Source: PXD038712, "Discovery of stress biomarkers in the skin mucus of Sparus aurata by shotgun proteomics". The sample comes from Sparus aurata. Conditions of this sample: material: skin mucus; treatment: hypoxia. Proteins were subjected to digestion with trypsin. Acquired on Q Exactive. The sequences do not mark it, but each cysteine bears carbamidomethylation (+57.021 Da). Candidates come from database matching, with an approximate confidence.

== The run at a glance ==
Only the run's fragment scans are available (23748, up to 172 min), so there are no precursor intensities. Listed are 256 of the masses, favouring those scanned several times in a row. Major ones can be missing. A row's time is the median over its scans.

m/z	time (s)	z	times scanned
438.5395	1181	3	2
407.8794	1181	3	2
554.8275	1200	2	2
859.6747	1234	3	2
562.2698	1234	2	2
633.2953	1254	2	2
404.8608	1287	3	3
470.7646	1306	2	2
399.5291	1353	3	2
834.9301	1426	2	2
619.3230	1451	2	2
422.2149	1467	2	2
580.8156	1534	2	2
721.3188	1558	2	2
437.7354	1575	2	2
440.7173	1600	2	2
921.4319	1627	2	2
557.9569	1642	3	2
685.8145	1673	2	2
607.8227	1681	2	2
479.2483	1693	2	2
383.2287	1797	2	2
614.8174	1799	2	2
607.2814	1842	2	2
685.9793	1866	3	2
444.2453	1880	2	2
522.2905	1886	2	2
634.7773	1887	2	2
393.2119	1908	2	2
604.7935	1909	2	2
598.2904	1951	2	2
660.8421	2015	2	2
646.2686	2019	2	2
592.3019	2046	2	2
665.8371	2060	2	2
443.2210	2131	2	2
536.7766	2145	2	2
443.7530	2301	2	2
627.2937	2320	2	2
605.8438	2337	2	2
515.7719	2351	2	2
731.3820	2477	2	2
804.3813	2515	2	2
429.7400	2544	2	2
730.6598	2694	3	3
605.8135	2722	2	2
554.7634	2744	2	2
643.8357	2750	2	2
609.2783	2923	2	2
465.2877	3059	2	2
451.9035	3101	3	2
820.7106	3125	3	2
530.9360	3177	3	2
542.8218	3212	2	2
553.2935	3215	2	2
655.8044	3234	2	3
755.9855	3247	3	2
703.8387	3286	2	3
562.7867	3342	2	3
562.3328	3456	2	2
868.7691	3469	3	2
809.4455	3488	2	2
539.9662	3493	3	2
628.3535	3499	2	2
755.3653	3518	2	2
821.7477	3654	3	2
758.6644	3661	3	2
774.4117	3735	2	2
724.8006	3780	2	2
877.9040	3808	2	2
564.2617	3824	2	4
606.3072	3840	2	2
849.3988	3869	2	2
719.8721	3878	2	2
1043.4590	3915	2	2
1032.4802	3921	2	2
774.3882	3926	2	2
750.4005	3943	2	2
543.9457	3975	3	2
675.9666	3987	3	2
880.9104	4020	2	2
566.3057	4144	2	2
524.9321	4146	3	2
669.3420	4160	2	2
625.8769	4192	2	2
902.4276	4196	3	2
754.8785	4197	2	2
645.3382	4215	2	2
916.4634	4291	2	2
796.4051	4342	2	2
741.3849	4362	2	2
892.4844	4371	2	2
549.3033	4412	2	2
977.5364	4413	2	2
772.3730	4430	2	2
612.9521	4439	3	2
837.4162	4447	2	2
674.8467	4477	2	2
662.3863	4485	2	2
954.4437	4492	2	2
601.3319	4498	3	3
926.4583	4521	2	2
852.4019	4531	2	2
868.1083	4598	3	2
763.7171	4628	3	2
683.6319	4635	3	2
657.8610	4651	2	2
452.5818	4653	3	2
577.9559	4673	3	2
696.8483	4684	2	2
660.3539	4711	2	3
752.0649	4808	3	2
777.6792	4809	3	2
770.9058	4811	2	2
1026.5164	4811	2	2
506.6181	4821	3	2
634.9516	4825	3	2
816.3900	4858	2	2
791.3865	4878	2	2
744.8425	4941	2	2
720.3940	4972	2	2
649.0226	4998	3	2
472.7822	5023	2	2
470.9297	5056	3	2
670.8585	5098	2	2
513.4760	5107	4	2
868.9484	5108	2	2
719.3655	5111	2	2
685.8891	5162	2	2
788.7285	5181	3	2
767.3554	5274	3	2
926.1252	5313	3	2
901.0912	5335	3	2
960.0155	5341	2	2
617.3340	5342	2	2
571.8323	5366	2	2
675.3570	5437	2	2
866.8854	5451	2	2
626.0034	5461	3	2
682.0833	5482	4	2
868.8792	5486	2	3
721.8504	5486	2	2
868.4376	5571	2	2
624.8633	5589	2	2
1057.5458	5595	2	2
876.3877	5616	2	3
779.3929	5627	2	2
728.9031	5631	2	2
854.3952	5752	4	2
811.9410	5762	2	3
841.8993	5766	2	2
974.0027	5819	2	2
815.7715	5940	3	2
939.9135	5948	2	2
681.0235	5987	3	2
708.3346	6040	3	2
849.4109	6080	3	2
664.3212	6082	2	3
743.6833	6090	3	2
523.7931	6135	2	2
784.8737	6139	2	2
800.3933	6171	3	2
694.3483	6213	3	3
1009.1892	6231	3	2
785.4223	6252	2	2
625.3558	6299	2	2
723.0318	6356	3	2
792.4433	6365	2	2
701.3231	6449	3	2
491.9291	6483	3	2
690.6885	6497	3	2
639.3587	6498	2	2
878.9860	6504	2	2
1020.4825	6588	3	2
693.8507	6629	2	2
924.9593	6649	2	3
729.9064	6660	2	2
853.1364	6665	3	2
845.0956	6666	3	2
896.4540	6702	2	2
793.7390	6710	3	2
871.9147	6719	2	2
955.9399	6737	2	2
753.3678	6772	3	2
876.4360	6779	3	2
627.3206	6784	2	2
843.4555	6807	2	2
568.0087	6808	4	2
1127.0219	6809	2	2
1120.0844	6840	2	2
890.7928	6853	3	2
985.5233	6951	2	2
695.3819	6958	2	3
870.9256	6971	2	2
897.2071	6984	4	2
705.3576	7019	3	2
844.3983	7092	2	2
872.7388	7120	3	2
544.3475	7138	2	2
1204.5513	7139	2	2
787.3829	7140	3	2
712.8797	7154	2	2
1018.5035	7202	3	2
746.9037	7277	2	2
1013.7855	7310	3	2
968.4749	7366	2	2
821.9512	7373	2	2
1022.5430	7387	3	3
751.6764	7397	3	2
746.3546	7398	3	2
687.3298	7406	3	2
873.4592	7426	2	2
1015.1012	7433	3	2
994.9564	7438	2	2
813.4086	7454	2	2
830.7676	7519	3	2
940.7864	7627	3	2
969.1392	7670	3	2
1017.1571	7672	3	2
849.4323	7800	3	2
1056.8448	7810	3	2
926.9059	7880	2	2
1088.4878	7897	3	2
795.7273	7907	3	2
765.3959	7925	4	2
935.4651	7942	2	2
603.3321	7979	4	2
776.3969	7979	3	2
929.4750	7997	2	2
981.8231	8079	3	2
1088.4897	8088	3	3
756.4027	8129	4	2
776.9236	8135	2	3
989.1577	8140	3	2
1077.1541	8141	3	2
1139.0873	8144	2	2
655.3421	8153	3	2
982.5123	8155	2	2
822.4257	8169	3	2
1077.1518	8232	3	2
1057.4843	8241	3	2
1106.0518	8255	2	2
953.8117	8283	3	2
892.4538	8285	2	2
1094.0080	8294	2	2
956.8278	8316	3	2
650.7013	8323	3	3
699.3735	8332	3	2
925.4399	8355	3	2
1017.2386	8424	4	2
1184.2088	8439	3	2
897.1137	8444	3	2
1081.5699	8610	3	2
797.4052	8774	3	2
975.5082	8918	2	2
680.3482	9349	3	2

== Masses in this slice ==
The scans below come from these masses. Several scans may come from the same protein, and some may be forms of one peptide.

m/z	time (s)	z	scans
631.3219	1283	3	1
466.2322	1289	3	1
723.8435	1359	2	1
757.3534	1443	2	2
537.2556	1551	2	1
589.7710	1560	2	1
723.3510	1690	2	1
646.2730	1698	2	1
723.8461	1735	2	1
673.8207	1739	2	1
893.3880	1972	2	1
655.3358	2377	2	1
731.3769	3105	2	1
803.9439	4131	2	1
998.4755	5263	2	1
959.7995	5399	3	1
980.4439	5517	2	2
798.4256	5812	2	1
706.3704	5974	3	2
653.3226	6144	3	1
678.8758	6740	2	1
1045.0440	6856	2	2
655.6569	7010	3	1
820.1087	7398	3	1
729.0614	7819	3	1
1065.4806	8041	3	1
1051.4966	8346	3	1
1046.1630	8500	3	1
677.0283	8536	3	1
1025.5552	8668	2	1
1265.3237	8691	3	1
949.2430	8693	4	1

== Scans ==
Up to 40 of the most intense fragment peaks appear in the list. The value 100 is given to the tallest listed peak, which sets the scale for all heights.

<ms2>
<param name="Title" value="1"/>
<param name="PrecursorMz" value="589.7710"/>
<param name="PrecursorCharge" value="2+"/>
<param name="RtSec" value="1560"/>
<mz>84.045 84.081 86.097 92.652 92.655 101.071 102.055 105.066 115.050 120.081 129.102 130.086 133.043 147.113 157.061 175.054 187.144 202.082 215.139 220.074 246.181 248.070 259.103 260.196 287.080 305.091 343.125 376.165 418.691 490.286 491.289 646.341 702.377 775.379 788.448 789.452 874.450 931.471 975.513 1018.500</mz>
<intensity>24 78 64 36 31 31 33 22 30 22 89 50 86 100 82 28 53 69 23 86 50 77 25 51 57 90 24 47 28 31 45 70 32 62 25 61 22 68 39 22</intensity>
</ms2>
Peptide candidates: {"CSGVEGEDVVK": 0.99}
Protein: Phosphotransferase (LOC115594786, A0A671VCB1)
Ion assignments: immonium E-18 at 84.045; immonium K-17 at 84.081; immonium E at 102.055; y1-18 at 129.102; y1-17 at 130.086; a1 at 133.043; y1 at 147.113; a2 at 220.074; y2 at 246.181; b2 at 248.070; b3-18 at 287.080; b3 at 305.091; y6 at 646.341; y7 at 775.379; y8 at 874.450; y9 at 931.471; y10 at 1018.500

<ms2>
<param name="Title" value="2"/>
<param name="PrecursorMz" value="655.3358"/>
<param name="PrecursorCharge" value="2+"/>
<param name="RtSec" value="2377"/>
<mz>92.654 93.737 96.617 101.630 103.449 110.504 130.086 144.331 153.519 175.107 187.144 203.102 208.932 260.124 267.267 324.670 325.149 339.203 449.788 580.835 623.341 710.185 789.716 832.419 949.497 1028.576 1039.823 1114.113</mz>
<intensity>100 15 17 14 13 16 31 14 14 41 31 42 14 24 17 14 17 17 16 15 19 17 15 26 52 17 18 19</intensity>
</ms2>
Peptide candidates: {"TTGTPTQEFISK": 0.90}
Protein: mitogen-activated protein kinase (MAPK12, A0A671TJZ0)
Ion assignments: y1-17 at 130.086; a2 at 175.107; b2 at 203.102; b3 at 260.124; y5 at 623.341; y8 at 949.497

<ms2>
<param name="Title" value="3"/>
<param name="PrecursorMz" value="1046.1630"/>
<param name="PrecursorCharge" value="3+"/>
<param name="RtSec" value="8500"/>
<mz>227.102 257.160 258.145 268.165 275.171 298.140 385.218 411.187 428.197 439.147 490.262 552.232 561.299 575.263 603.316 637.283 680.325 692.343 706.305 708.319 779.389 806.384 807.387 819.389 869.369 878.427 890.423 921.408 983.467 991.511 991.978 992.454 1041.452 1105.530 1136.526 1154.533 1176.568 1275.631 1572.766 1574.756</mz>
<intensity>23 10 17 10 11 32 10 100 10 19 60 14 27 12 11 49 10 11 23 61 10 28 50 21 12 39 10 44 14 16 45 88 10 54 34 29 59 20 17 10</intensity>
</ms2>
Peptide candidates: {"YTAPAVCFMIPPTDPEAVAIADNMASQQK": 0.99}
Protein: Periplakin (PPL, A0A671V0I1)
Ion assignments: int PE at 227.102; y2-18 at 257.160; y2-17 at 258.145; int PAV at 268.165; y2 at 275.171; int PEA at 298.140; y3-18 at 385.218; int PPTD at 411.187; int PAVC at 428.197; int CFM at 439.147; y4 at 490.262; int CFMI at 552.232; y5 at 561.299; int PAVCF at 575.263; b6 at 603.316; int PPTDPE at 637.283; y6 at 692.343; int PAVCFM at 706.305; y7 at 806.384; y8 at 921.408; y19-17^2+ at 983.467; y19^2+ at 991.978; y9 at 992.454; b9 at 1041.452; y10 at 1105.530; b10-18 at 1136.526; b10 at 1154.533; y11 at 1176.568; y12 at 1275.631; y15 at 1572.766

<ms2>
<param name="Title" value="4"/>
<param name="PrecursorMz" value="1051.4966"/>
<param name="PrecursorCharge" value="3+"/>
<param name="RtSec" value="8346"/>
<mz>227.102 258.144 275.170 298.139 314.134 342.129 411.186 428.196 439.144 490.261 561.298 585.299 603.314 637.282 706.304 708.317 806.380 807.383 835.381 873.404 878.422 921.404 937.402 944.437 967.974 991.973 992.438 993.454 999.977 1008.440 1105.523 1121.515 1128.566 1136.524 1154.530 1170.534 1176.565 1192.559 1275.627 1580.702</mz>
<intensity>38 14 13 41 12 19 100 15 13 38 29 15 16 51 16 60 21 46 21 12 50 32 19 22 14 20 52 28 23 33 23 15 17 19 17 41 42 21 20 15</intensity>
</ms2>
Compared with scan 3, the neutral mass is about 16.00 Da heavier. Recurring here: that scan's y5, y7, y8, y9, y10, y11, y12 and y19^2+. Shifted by that mass: scan 3's b10 to 1170.534.
Peptide candidates: {"YTAPAVCFM(+15.99)IPPTDPEAVAIADNMASQQK": 0.90}
Protein: Periplakin (PPL, A0A671V0I1)
Ion assignments: y2-17 at 258.144; y2 at 275.170; int PEA at 298.139; int PTD at 314.134; int DPE at 342.129; int PPTD at 411.186; int PAVC at 428.196; y4 at 490.261; y5 at 561.298; b6-18 at 585.299; b6 at 603.314; int PPTDPE at 637.282; y7 at 806.380; y16-18^2+ at 835.381; y8 at 921.404; y19^2+ at 991.973; y9 at 992.438; y10 at 1105.523; b10 at 1170.534; y11 at 1176.565; y12 at 1275.627; b14 at 1580.702

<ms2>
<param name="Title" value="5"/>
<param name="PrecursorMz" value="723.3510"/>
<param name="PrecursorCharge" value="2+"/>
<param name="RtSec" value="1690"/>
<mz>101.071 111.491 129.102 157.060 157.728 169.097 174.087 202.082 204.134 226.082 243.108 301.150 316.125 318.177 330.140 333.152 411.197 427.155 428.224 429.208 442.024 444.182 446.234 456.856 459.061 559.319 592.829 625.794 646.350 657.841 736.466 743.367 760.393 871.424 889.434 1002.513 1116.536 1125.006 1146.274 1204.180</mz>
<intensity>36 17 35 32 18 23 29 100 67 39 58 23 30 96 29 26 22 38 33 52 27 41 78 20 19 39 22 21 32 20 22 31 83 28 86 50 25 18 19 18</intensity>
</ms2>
Peptide candidates: {"NSNQLENSIQNGK": 0.99}
Protein: Periplakin (PPL, A0A671V0I1)
Ion assignments: immonium Q at 101.071; y1-18 at 129.102; a2 at 174.087; b2 at 202.082; y2 at 204.134; int NQ at 243.108; y3-17 at 301.150; b3 at 316.125; y3 at 318.177; int SNQ at 330.140; b4-17 at 427.155; y4-18 at 428.224; y4-17 at 429.208; b4 at 444.182; y4 at 446.234; y5 at 559.319; y6 at 646.350; y7-17 at 743.367; y7 at 760.393; y8-18 at 871.424; y8 at 889.434; y9 at 1002.513

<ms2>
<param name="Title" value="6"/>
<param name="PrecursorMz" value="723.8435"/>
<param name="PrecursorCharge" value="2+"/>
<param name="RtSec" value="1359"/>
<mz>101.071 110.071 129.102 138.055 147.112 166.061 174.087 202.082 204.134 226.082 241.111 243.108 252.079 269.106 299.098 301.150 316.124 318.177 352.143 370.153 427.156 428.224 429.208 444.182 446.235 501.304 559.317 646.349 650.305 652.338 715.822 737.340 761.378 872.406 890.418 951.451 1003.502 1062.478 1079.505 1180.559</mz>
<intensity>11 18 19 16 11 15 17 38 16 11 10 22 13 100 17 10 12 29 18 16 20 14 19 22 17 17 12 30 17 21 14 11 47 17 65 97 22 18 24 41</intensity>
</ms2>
Compared with scan 5, this peptide measures about 0.98 Da heavier. Recurring here: that scan's b2, b3, b4, y2, y3, y4, y5 and y6. Shifted by that mass: that scan's y7 to 761.378, y8 to 890.418, y9 to 1003.502.
Peptide candidates: {"NSNQLEN(+0.98)SIQNGK": 0.99}
Protein: Periplakin (PPL, A0A671V0I1)
Ion assignments: immonium Q at 101.071; y1-18 at 129.102; y1 at 147.112; a2 at 174.087; b2 at 202.082; y2 at 204.134; int NQ at 243.108; b3-17 at 299.098; y3-17 at 301.150; b3 at 316.124; y3 at 318.177; b4-17 at 427.156; y4-18 at 428.224; y4-17 at 429.208; b4 at 444.182; y4 at 446.235; y5 at 559.317; y6 at 646.349; y7 at 761.378; y8-18 at 872.406; y8 at 890.418; y9 at 1003.502

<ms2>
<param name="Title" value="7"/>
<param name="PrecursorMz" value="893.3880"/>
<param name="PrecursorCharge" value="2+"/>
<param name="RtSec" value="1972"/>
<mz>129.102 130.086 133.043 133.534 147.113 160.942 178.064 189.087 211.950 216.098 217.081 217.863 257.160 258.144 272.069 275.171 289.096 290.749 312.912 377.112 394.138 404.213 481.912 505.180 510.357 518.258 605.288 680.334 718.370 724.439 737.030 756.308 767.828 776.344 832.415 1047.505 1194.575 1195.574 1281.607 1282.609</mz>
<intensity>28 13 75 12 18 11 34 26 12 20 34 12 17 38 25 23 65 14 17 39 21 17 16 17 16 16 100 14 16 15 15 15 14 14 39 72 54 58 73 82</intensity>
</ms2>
Peptide candidates: {"SECQSFSQNISNEQK": 0.99}
Protein: Periplakin (PPL, A0A671V0I1)
Ion assignments: y1-18 at 129.102; y1-17 at 130.086; immonium C(cam) at 133.043; y1 at 147.113; a2 at 189.087; int QS at 216.098; b2 at 217.081; y2-18 at 257.160; y2-17 at 258.144; y2 at 275.171; int CQ at 289.096; b3 at 377.112; y3 at 404.213; y4 at 518.258; y5 at 605.288; y6 at 718.370; y13-18^2+ at 776.344; y7 at 832.415; y9 at 1047.505; y10 at 1194.575; y10 M+1 at 1195.574; y11 at 1281.607; y11 M+1 at 1282.609

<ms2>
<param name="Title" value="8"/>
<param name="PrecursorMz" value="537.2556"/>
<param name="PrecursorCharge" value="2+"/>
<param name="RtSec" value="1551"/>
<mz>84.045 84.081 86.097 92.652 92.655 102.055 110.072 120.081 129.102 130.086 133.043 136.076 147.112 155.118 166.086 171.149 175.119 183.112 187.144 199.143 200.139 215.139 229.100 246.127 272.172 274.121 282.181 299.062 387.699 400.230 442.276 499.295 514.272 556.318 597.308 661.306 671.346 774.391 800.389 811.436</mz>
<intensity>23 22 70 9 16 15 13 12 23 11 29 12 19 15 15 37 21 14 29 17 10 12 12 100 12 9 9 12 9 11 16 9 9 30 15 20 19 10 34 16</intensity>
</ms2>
Peptide candidates: {"CLEDNPAVR": 0.99}
Protein: trypsin (LOC115589972, A0A671UGD5)
Ion assignments: immonium E-18 at 84.045; immonium L/I at 86.097; immonium E at 102.055; a1 at 133.043; y1 at 175.119; a2 at 246.127; b2 at 274.121; y4 at 442.276; y5 at 556.318; y6 at 671.346; y7 at 800.389

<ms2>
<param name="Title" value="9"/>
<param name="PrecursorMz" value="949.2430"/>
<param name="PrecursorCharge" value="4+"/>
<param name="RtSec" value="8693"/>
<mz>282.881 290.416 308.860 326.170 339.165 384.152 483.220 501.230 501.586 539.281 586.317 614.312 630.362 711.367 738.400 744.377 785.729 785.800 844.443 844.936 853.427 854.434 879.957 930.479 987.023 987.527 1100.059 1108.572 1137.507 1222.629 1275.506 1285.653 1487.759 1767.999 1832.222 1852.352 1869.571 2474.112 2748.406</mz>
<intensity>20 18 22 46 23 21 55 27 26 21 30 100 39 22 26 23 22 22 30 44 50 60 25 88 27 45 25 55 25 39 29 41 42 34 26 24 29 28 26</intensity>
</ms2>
Peptide candidates: {"VGSAADIPLDIGELDLNQLTASLTTPSGREEPCLLK": 0.90}
Protein: Filamin A (flna, A0A671TL89)
Ion assignments: int DIP at 326.170; b6-18 at 483.220; b6 at 501.230; a7 at 586.317; b7 at 614.312; y5 at 630.362; b8 at 711.367; y13^2+ at 744.377; y15^2+ at 844.443; y16^2+ at 879.957; y17^2+ at 930.479; y18^2+ at 987.023; y18^2+ M+1 at 987.527; y11 at 1285.653; y13 at 1487.759

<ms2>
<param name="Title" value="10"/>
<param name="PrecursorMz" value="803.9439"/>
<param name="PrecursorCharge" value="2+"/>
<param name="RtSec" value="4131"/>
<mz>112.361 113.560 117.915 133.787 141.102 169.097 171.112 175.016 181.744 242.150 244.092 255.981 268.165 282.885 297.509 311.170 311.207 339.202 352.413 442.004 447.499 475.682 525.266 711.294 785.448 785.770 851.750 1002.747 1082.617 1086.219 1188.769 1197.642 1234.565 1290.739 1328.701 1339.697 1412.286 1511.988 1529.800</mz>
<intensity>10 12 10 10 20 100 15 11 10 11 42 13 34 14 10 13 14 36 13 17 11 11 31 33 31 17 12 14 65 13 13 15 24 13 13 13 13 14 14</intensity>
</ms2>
Peptide candidates: {"AVPANLISQLFFMR": 0.60, "anything else": 0.40}
Protein: Nuclear receptor subfamily 2 group F member 6 (NR2F6, A0A671XUQ9), if the peptide is right
Ion assignments: b2 at 171.112; b3 at 268.165; a4 at 311.207; b4 at 339.202; y11 at 1339.697

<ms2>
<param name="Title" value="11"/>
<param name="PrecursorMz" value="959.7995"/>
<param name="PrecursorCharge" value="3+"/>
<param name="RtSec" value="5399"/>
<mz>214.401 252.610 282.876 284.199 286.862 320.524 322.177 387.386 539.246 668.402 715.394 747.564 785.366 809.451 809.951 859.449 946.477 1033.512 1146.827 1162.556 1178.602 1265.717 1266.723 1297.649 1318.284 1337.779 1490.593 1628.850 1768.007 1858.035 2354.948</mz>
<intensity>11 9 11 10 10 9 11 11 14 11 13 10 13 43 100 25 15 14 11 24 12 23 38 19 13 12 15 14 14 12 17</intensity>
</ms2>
Peptide candidates: {"TAELSSSPSLSPSLGDSVESSGSPSLSSPK": 0.60, "anything else": 0.40}
Protein: Neurabin-1 (ppp1r9ala, A0A671YJA8), if the peptide is right
Ion assignments: y7 at 715.394; y9 at 859.449; y10 at 946.477; y11 at 1033.512; y12 at 1162.556

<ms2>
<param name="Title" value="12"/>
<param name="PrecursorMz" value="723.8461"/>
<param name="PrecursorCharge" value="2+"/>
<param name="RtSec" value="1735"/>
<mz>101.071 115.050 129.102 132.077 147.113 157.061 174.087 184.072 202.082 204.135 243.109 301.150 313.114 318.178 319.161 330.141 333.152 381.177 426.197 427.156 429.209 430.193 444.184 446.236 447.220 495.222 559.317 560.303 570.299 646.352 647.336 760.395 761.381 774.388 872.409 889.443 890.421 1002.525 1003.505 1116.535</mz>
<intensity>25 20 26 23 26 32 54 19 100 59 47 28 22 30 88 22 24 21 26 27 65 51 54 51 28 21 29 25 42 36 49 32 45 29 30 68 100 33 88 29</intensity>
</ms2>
The same precursor as scan 6, but 6 min later. A modification may sit on another residue here, which would move the fragments between the two sites. Shared peaks include that scan's b2, b4, y1, y2, y7, y8 and y9.
Peptide candidates: {"NSNQLENSIQN(+0.98)GK": 0.85, "NSNQLEN(+0.98)SIQNGK": 0.10}
Too few site-determining ions to place the modification firmly.
Protein: Periplakin (PPL, A0A671V0I1)
Ion assignments for the first candidate: immonium Q at 101.071; y1-18 at 129.102; y1 at 147.113; a2 at 174.087; b2-18 at 184.072; b2 at 202.082; y2 at 204.135; int NQ at 243.109; y3-18 at 301.150; y3 at 319.161; int SNQ at 330.141; b4-17 at 427.156; y4-18 at 429.209; y4-17 at 430.193; b4 at 444.184; y4 at 447.220; y5 at 560.303; y6 at 647.336; y7 at 761.381; y8-18 at 872.409; y8 at 890.421; y9 at 1003.505

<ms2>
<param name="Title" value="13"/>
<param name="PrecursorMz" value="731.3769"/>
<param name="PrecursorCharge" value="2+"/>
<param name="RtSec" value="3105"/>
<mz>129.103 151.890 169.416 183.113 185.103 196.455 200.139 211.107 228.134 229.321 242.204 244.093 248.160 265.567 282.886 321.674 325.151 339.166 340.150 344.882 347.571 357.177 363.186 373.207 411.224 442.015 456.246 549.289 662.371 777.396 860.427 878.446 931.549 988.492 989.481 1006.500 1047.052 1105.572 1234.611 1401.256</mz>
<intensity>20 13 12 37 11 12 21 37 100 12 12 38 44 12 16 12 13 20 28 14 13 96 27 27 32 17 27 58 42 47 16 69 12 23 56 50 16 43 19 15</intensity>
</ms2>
Peptide candidates: {"LNEVQTDISVDTK": 0.99}
Protein: Twinfilin-1 (TWF1, A0A671YCK4)
Ion assignments: y1-18 at 129.103; a2 at 200.139; b2-17 at 211.107; b2 at 228.134; int NE at 244.093; y2 at 248.160; b3-18 at 339.166; b3-17 at 340.150; b3 at 357.177; y3 at 363.186; b4 at 456.246; y5 at 549.289; y6 at 662.371; y7 at 777.396; y8-18 at 860.427; y8 at 878.446; y9-18 at 988.492; y9-17 at 989.481; y9 at 1006.500; y10 at 1105.572; y11 at 1234.611

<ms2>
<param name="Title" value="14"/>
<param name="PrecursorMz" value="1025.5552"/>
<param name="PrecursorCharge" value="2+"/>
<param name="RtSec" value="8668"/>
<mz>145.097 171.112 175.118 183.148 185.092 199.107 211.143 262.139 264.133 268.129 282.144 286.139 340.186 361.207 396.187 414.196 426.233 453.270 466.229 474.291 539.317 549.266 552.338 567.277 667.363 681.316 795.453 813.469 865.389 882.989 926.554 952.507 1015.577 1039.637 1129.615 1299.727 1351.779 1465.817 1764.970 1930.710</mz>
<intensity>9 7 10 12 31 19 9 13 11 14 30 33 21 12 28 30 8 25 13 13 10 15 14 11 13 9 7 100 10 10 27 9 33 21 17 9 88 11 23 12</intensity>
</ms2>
Peptide candidates: {"(+42.01)-AATPTTNPSQLLPLELVDK": 0.99}
Protein: U6 snRNA-associated Sm-like protein LSm5 (LSM5, A0A671YE74)
Ion assignments: int TP-28 at 171.112; int LP-28 at 183.148; b2 at 185.092; int TP at 199.107; int LP at 211.143; y2 at 262.139; b3-18 at 268.129; b3 at 286.139; int PLE at 340.186; y3 at 361.207; int PTTN at 414.196; int PSQL at 426.233; int LPLE at 453.270; b5-18 at 466.229; y4 at 474.291; int PSQLL at 539.317; int PLELV at 552.338; b6-18 at 567.277; int PLELVD at 667.363; b7-18 at 681.316; y7-18 at 795.453; y7 at 813.469; y16^2+ at 882.989; y8 at 926.554; y9 at 1039.637; y12 at 1351.779; y13 at 1465.817; y16 at 1764.970

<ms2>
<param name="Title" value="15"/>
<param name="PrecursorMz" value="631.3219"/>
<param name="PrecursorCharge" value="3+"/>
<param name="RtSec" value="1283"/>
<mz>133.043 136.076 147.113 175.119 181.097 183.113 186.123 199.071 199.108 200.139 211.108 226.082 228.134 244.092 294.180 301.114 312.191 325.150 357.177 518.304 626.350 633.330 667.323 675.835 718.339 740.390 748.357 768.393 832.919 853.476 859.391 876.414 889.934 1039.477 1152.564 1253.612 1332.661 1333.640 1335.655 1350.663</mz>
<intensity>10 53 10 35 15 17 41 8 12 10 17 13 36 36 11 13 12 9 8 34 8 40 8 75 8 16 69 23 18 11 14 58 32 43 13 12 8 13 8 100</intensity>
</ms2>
Peptide candidates: {"INEGKPTLYQDDTNKR": 0.99}
Protein: Periplakin (PPL, A0A671V0I1)
Ion assignments: immonium Y at 136.076; y1 at 175.119; int PT-18 at 181.097; int GK at 186.123; int PT at 199.108; a2 at 200.139; b2-17 at 211.108; int NE-18 at 226.082; b2 at 228.134; int NE at 244.092; int PTL-18 at 294.180; int NEG at 301.114; int PTL at 312.191; b3 at 357.177; y4 at 518.304; y5 at 633.330; y11-17^2+ at 667.323; y11^2+ at 675.835; int PTLYQD at 718.339; b7 at 740.390; y6 at 748.357; y13^2+ at 768.393; y14^2+ at 832.919; b8 at 853.476; y7-17 at 859.391; y7 at 876.414; y15^2+ at 889.934; y8 at 1039.477; y9 at 1152.564; y10 at 1253.612; y11-18 at 1332.661; y11-17 at 1333.640; y11 at 1350.663

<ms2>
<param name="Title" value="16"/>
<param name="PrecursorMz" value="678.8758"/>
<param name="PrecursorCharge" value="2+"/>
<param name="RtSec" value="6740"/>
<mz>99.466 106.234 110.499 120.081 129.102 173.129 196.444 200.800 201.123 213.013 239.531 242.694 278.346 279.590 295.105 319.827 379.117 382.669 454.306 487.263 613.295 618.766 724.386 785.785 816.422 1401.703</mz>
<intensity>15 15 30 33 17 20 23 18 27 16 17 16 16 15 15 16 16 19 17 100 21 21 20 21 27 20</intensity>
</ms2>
Peptide candidates: {"SLLNILTDPNTR": 0.90}
Protein: Mediator complex subunit 15 (MED15, A0A671W2X2)
Ion assignments: a2 at 173.129; b2 at 201.123; int LLNI at 454.306; y4 at 487.263; y7 at 816.422

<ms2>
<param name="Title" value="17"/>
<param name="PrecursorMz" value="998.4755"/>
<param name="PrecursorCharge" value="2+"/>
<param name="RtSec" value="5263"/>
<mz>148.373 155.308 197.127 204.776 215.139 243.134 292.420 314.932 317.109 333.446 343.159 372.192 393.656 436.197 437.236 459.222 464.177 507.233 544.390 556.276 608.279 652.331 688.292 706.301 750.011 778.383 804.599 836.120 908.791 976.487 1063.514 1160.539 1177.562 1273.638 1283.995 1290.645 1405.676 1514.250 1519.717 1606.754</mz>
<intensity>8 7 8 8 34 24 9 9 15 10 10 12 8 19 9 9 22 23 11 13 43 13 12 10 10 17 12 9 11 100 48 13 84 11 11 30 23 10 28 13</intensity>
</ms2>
Peptide candidates: {"ELFSNDINSPTGITATCR": 0.99}
Protein: Thymopoietin a (tmpoa, A0A671V601)
Ion assignments: a2 at 215.139; b2 at 243.134; int SND at 317.109; int NDI at 343.159; b3-18 at 372.192; y3 at 436.197; b4-18 at 459.222; int FSND at 464.177; y4 at 507.233; y5 at 608.279; b6-18 at 688.292; b6 at 706.301; y7 at 778.383; y9 at 976.487; y10 at 1063.514; y11-17 at 1160.539; y11 at 1177.562; y12 at 1290.645; y13 at 1405.676; y14 at 1519.717; y15 at 1606.754

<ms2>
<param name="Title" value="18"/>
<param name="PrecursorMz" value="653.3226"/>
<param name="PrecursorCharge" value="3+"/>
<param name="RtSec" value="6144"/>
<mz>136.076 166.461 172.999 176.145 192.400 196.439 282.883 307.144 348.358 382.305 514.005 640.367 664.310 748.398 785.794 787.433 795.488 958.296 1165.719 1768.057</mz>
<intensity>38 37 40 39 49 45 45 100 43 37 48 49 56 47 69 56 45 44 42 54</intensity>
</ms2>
Peptide candidates: {"KLEPTAFSCFLNTAACK": 0.90}
Protein: Peptidyl-prolyl cis-trans isomerase D (PPID, A0A671VRQ6)
Ion assignments: y2 at 307.144; b6 at 640.367; y6 at 664.310; b7 at 787.433

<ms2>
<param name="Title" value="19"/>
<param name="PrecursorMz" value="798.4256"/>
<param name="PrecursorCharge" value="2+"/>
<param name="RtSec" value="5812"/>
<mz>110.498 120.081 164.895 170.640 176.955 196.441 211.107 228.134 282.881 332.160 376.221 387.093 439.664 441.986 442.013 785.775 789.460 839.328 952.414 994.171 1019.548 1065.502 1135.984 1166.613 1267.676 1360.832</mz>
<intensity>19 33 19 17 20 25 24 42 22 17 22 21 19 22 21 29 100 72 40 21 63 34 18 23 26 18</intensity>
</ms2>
Peptide candidates: {"VQTTFTEPLYAGLR": 0.65, "VQTTFTEPLYAGIR": 0.25}
The I/L forms fit the peaks equally well.
Protein: a variant or close relative of Tripartite motif-containing protein 16-like (A0A671WRW1)
Ion assignments for the first candidate: immonium F at 120.081; b2-17 at 211.107; b2 at 228.134; y7 at 789.460; y9 at 1019.548; y10 at 1166.613; y11 at 1267.676

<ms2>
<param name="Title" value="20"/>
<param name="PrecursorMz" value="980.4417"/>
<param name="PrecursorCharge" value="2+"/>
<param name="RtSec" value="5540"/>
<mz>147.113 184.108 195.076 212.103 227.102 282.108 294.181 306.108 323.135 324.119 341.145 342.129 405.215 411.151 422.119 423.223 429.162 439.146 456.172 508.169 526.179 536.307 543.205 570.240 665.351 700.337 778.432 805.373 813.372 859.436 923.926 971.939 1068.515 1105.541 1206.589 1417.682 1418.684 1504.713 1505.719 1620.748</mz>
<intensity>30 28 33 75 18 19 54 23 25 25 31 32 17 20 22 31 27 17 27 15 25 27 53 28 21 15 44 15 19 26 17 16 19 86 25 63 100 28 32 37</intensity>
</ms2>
Peptide candidates: {"NPEDSPNTPDDLEIEFK": 0.99}
Protein: Argininosuccinate synthase (ASS1, A0A671YST2)
Ion assignments: y1 at 147.113; a2 at 184.108; b2-17 at 195.076; b2 at 212.103; int PE at 227.102; y2 at 294.181; b3-18 at 323.135; b3-17 at 324.119; b3 at 341.145; int PED at 342.129; y3-18 at 405.215; y3 at 423.223; int PEDS at 429.162; b4-17 at 439.146; b4 at 456.172; b5-17 at 526.179; y4 at 536.307; b5 at 543.205; int PDDLE at 570.240; y5 at 665.351; y12-18^2+ at 700.337; y6 at 778.432; p-17^2+ at 971.939; y9 at 1105.541; y10 at 1206.589; y12 at 1417.682; y12 M+1 at 1418.684; y13 at 1504.713; y13 M+1 at 1505.719

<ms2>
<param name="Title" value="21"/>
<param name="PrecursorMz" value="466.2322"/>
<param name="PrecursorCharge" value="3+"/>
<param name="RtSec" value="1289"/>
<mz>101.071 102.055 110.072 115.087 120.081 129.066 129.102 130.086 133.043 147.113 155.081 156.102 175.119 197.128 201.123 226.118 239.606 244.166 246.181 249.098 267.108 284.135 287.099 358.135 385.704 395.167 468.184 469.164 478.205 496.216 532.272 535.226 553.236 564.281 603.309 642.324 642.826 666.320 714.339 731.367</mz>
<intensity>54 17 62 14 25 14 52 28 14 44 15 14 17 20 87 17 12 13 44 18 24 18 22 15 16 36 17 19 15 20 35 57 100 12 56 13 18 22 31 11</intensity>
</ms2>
Peptide candidates: {"(+42.01)-SHQTGIQAGNDVK": 0.99}
Protein: Twinfilin-1 (TWF1, A0A671YCK4)
Ion assignments: immonium Q at 101.071; a1 at 102.055; immonium H at 110.072; int AG at 129.066; y1-18 at 129.102; y1-17 at 130.086; y1 at 147.113; b4-18^2+ at 239.606; y2 at 246.181; b2-18 at 249.098; b2 at 267.108; int GND at 287.099; int AGND at 358.135; b3 at 395.167; b4-18 at 478.205; b4 at 496.216; y5 at 532.272; b5-18 at 535.226; b5 at 553.236; y6 at 603.309; b6 at 666.320; y7-17 at 714.339; y7 at 731.367

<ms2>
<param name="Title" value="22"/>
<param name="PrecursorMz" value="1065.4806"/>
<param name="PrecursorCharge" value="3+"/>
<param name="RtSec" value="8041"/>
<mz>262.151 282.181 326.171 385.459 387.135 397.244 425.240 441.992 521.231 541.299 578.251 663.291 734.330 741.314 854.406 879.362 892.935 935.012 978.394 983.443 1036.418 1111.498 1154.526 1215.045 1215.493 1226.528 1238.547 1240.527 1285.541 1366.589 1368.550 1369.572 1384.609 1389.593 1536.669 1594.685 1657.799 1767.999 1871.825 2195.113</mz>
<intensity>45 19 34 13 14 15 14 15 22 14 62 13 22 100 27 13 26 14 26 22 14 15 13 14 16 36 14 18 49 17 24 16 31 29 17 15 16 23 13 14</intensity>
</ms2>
Peptide candidates: {"ATLLEEGEQ(+0.98)GVGLDSTGFYDQEIYGGSDSR": 0.65, "ATLLEEGEQGVGLDSTGFYDQEIYGGSDSR at M+1": 0.25}
The 1 Da shift has two readings: isotope or deamidation.
Protein: Splicing factor 3B subunit 1 (SF3B1, A0A671YK81)
Ion assignments for the first candidate: y2 at 262.151; y5 at 521.231; y6 at 578.251; y7 at 741.314; y8 at 854.406; y9 at 983.443; y10 at 1111.498; y11 at 1226.528; y12 at 1389.593; y13 at 1536.669

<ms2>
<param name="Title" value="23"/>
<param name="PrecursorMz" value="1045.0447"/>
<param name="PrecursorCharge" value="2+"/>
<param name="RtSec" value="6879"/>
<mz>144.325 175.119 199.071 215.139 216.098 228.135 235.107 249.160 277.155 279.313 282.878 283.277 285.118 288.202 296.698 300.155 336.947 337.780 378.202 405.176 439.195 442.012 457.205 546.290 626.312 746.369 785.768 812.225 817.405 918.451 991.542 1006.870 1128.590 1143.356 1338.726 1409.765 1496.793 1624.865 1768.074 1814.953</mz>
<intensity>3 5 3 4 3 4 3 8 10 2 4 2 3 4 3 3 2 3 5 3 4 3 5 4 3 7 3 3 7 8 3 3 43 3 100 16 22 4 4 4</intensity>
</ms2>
Peptide candidates: {"YLTSQSAPLPLTAAEEELR": 0.99}
Protein: Twinfilin-1 (TWF1, A0A671YCK4)
Ion assignments: y1 at 175.119; int LT at 215.139; int SQ at 216.098; a2 at 249.160; b2 at 277.155; y2 at 288.202; b3 at 378.202; y4 at 546.290; y6 at 746.369; y7 at 817.405; y8 at 918.451; y10 at 1128.590; y12 at 1338.726; y13 at 1409.765; y14 at 1496.793; y15 at 1624.865

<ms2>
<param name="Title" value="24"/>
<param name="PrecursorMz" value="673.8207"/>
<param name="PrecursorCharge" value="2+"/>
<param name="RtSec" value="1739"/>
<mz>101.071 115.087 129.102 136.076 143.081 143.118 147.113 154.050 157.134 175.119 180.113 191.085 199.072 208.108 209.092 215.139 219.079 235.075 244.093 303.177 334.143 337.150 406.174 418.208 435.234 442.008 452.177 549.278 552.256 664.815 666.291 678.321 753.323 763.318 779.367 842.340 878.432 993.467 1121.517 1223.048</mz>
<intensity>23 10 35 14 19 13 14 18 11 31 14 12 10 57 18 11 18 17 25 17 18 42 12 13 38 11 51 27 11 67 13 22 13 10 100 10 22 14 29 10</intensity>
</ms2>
Peptide candidates: {"QPQDVTENPYR": 0.99}
Protein: CWF19-like protein 1 (CWF19L1, A0A671YAG3)
Ion assignments: a1 at 101.071; immonium Y at 136.076; y1 at 175.119; b2-18 at 208.108; b2-17 at 209.092; int QD at 244.093; b3-17 at 337.150; y3-17 at 418.208; y3 at 435.234; b4-17 at 452.177; y4 at 549.278; y9-18^2+ at 552.256; p-18^2+ at 664.815; y5 at 678.321; y6 at 779.367; y7 at 878.432; y8 at 993.467; y9 at 1121.517

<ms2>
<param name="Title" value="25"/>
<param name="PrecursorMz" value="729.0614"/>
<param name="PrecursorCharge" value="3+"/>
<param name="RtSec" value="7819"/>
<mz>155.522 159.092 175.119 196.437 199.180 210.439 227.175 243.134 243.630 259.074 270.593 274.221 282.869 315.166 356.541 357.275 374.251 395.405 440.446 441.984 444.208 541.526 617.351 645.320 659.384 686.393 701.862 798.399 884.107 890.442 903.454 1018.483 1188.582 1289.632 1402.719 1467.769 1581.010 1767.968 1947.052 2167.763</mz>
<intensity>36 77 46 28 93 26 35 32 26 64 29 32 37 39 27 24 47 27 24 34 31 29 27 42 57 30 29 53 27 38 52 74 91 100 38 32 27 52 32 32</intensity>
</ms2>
Peptide candidates: {"ILNSLELLTGLDEDAVDAKR": 0.90}
Protein: Periplakin (PPL, A0A671V0I1)
Ion assignments: y1 at 175.119; a2 at 199.180; b2 at 227.175; int LE at 243.134; int LNS at 315.166; y3 at 374.251; int NSLE at 444.208; y12^2+ at 645.320; y6 at 659.384; y13^2+ at 701.862; y8 at 903.454; y9 at 1018.483; y11 at 1188.582; y12 at 1289.632; y13 at 1402.719

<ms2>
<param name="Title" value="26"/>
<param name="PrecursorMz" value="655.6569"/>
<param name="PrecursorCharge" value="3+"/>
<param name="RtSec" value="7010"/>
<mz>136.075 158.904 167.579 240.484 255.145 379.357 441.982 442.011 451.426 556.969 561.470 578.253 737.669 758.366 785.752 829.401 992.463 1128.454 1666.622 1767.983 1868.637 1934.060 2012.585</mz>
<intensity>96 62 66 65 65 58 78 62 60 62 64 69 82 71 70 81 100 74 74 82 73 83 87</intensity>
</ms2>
Peptide candidates: {"EGPYSINVLYADEEIPR": 0.60, "anything else": 0.40}
Protein: Filamin A (flna, A0A671TL89), if the peptide is right
Ion assignments: immonium Y at 136.075; y2-17 at 255.145; y6 at 758.366; y7 at 829.401; y8 at 992.463

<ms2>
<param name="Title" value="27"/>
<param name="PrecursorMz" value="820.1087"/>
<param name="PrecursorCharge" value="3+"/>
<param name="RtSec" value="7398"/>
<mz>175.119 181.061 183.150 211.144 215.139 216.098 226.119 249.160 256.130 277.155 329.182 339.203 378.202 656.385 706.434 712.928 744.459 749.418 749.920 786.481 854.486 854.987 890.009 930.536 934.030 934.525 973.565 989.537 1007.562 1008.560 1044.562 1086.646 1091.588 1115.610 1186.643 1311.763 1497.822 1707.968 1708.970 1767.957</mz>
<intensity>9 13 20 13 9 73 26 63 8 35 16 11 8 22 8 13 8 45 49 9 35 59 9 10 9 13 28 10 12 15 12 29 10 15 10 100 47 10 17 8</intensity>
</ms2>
Relative to scan 23, the neutral mass is about 369.23 Da heavier. The peaks in common include that scan's b2 and b3. Shifted by that mass: that scan's y6 to 1115.610 (y9 here), y7 to 1186.643 (y10 here), y10 to 1497.822 (y13 here), y12 to 1707.968 (y15 here).
Peptide candidates: {"YLTSQSAPLPLTAAEEELRQIK": 0.90}
Protein: Twinfilin-1 (TWF1, A0A671YCK4)
Ion assignments: a2 at 249.160; int SAP at 256.130; b2 at 277.155; b3 at 378.202; y13^2+ at 749.418; y13^2+ M+1 at 749.920; y6 at 786.481; y15^2+ at 854.486; y15^2+ M+1 at 854.987; y16^2+ at 890.009; y8 at 1044.562; y20^2+ at 1091.588; y9 at 1115.610; y10 at 1186.643; y13 at 1497.822; y15 at 1707.968; y15 M+1 at 1708.970

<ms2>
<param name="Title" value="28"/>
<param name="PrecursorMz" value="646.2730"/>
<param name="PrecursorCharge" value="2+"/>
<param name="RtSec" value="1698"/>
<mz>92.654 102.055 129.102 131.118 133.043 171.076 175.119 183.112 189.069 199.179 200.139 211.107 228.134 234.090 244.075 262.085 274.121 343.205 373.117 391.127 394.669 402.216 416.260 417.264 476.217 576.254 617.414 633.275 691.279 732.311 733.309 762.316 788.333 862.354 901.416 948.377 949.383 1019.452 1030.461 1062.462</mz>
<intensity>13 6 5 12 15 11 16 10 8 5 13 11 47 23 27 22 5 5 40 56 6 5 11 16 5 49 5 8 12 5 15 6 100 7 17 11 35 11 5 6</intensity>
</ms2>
Peptide candidates: {"CTELPDSGPCR": 0.99}
Protein: Serine peptidase inhibitor, Kunitz type 1 a (spint1a, A0A671XD07)
Ion assignments: immonium E at 102.055; a1 at 133.043; y1 at 175.119; a2 at 234.090; b2-18 at 244.075; b2 at 262.085; b3-18 at 373.117; b3 at 391.127; y7^2+ at 394.669; y5 at 576.254; y6 at 691.279; y7 at 788.333; y8 at 901.416; y9 at 1030.461

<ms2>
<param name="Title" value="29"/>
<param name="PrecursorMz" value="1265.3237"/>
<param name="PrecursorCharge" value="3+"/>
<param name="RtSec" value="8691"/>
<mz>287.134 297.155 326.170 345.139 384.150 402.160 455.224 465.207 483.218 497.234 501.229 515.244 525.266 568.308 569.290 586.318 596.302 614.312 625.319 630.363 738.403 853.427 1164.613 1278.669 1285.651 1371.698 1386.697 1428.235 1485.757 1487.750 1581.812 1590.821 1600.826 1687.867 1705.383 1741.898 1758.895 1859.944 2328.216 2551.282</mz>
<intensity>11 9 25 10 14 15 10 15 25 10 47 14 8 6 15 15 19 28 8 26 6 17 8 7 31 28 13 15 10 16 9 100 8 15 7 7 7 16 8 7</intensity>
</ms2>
Same neutral mass as scan 9, in a different charge state and at about the same time. The peaks in common include scan 9's b6, b7, y5, y11 and y13.
Peptide candidates: {"VGSAADIPLDIGELDLNQLTASLTTPSGREEPCLLK": 0.90}
Protein: Filamin A (flna, A0A671TL89)
Ion assignments: int GSAA at 287.134; b4-18 at 297.155; int DIP at 326.170; int SAAD at 345.139; b6-18 at 483.218; b6 at 501.229; a7 at 586.318; b7-18 at 596.302; b7 at 614.312; int PLDIGE at 625.319; y5 at 630.363; y21^2+ at 1164.613; y23^2+ at 1278.669; y11 at 1285.651; y25^2+ at 1371.698; y12 at 1386.697; y26^2+ at 1428.235; y27^2+ at 1485.757; y13 at 1487.750; y29-18^2+ at 1581.812; y29^2+ at 1590.821; y14 at 1600.826; y15 at 1687.867; y16 at 1758.895; y17 at 1859.944; y21 at 2328.216

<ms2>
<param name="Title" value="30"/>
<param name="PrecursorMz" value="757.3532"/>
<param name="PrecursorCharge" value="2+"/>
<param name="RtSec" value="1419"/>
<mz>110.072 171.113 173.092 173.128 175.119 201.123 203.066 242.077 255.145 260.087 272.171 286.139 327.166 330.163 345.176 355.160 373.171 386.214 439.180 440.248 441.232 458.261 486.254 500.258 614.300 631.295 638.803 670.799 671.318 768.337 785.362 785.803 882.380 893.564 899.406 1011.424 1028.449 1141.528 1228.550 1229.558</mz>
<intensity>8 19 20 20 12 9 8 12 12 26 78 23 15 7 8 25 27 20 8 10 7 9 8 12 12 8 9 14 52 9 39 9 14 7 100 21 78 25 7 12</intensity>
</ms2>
Peptide candidates: {"IGDSLENNGNNNPR": 0.99}
Protein: F-lectin (A0A190KRF1)
Ion assignments: b2 at 171.113; int SL-28 at 173.128; y1 at 175.119; int SL at 201.123; int DS at 203.066; int GDS-18 at 242.077; y2-17 at 255.145; int GDS at 260.087; y2 at 272.171; b3 at 286.139; int SLE at 330.163; a4 at 345.176; b4-18 at 355.160; b4 at 373.171; y3 at 386.214; a5 at 458.261; b5 at 486.254; y4 at 500.258; y5 at 614.300; y6 at 671.318; y7-17 at 768.337; y7 at 785.362; y8 at 899.406; y9-17 at 1011.424; y9 at 1028.449; y10 at 1141.528

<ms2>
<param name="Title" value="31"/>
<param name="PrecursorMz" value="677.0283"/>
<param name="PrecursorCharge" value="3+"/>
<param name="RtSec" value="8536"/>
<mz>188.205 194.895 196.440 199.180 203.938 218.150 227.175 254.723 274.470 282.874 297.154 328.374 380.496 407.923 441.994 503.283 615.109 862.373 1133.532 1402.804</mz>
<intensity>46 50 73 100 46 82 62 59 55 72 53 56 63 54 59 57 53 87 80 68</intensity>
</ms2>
Relative to scan 25, this peptide measures about 156.10 Da lighter. Recurring here: that scan's b2. Moved by the same mass: scan 25's y3 to 218.150 (y2 here), y6 to 503.283 (y5 here), y9 to 862.373 (y8 here), y12 to 1133.532 (y11 here).
Peptide candidates: {"ILNSLELLTGLDEDAVDAK": 0.90}
Protein: Periplakin (PPL, A0A671V0I1)
Ion assignments: a2 at 199.180; y2 at 218.150; b2 at 227.175; y5 at 503.283; y8 at 862.373; y11 at 1133.532

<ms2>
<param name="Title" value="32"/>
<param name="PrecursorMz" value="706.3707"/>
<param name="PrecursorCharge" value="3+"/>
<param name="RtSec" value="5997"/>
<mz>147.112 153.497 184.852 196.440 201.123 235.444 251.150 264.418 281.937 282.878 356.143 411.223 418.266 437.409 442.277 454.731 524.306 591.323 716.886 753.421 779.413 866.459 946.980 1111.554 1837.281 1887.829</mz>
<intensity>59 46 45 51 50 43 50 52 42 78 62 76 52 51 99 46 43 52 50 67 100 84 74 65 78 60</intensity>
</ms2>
Peptide candidates: no reliable match

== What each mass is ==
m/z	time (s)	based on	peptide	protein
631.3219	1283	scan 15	INEGKPTLYQDDTNKR	PPL
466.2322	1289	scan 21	(+42.01)-SHQTGIQAGNDVK	TWF1
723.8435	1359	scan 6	NSNQLEN(+0.98)SIQNGK	PPL
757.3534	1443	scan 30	IGDSLENNGNNNPR	F-lectin (A0A190KRF1)
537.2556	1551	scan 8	CLEDNPAVR	trypsin (A0A671UGD5)
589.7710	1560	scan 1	CSGVEGEDVVK	Phosphotransferase (A0A671VCB1)
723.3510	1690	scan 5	NSNQLENSIQNGK	PPL
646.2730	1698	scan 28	CTELPDSGPCR	spint1a
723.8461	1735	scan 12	NSNQLENSIQN(+0.98)GK (site uncertain)	PPL
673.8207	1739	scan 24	QPQDVTENPYR	CWF19L1
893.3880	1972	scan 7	SECQSFSQNISNEQK	PPL
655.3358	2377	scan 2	TTGTPTQEFISK	MAPK12
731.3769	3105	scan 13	LNEVQTDISVDTK	TWF1
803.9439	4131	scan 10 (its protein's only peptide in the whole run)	AVPANLISQLFFMR (uncertain)	NR2F6, if the peptide is right (rests on one peptide)
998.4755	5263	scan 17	ELFSNDINSPTGITATCR	tmpoa
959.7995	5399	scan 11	TAELSSSPSLSPSLGDSVESSGSPSLSSPK (uncertain)	ppp1r9ala, if the peptide is right
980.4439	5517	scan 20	NPEDSPNTPDDLEIEFK	ASS1
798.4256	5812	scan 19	VQTTFTEPLYAGLR (I or L uncertain)	a variant or close relative of Tripartite motif-containing protein 16-like (A0A671WRW1)
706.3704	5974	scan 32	unknown	-
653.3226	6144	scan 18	KLEPTAFSCFLNTAACK	PPID
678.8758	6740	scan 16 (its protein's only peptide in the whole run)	SLLNILTDPNTR	MED15 (rests on one peptide)
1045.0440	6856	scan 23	YLTSQSAPLPLTAAEEELR	TWF1
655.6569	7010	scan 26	EGPYSINVLYADEEIPR (uncertain)	flna, if the peptide is right
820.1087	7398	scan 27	YLTSQSAPLPLTAAEEELRQIK	TWF1
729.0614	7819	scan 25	ILNSLELLTGLDEDAVDAKR	PPL
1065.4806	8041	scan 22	ATLLEEGEQ(+0.98)GVGLDSTGFYDQEIYGGSDSR (uncertain)	SF3B1
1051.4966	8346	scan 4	YTAPAVCFM(+15.99)IPPTDPEAVAIADNMASQQK	PPL
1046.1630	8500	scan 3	YTAPAVCFMIPPTDPEAVAIADNMASQQK	PPL
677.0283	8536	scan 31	ILNSLELLTGLDEDAVDAK	PPL
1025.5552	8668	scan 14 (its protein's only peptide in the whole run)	(+42.01)-AATPTTNPSQLLPLELVDK	LSM5 (rests on one peptide)
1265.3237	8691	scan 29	VGSAADIPLDIGELDLNQLTASLTTPSGREEPCLLK	flna
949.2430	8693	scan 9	VGSAADIPLDIGELDLNQLTASLTTPSGREEPCLLK	flna

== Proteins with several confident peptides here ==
- Scans 3, 4, 5, 6, 7, 12, 15, 25 and 31: 6 peptides of Periplakin (PPL, A0A671V0I1). These scans cover residues 55-90, 439-467, 613-625 and 1367-1381 of its 1758 residues.
- Scans 13, 21, 23 and 27: 4 peptides of Twinfilin-1 (TWF1, A0A671YCK4). These scans cover residues 2-14 and 138-172 of its 350 residues.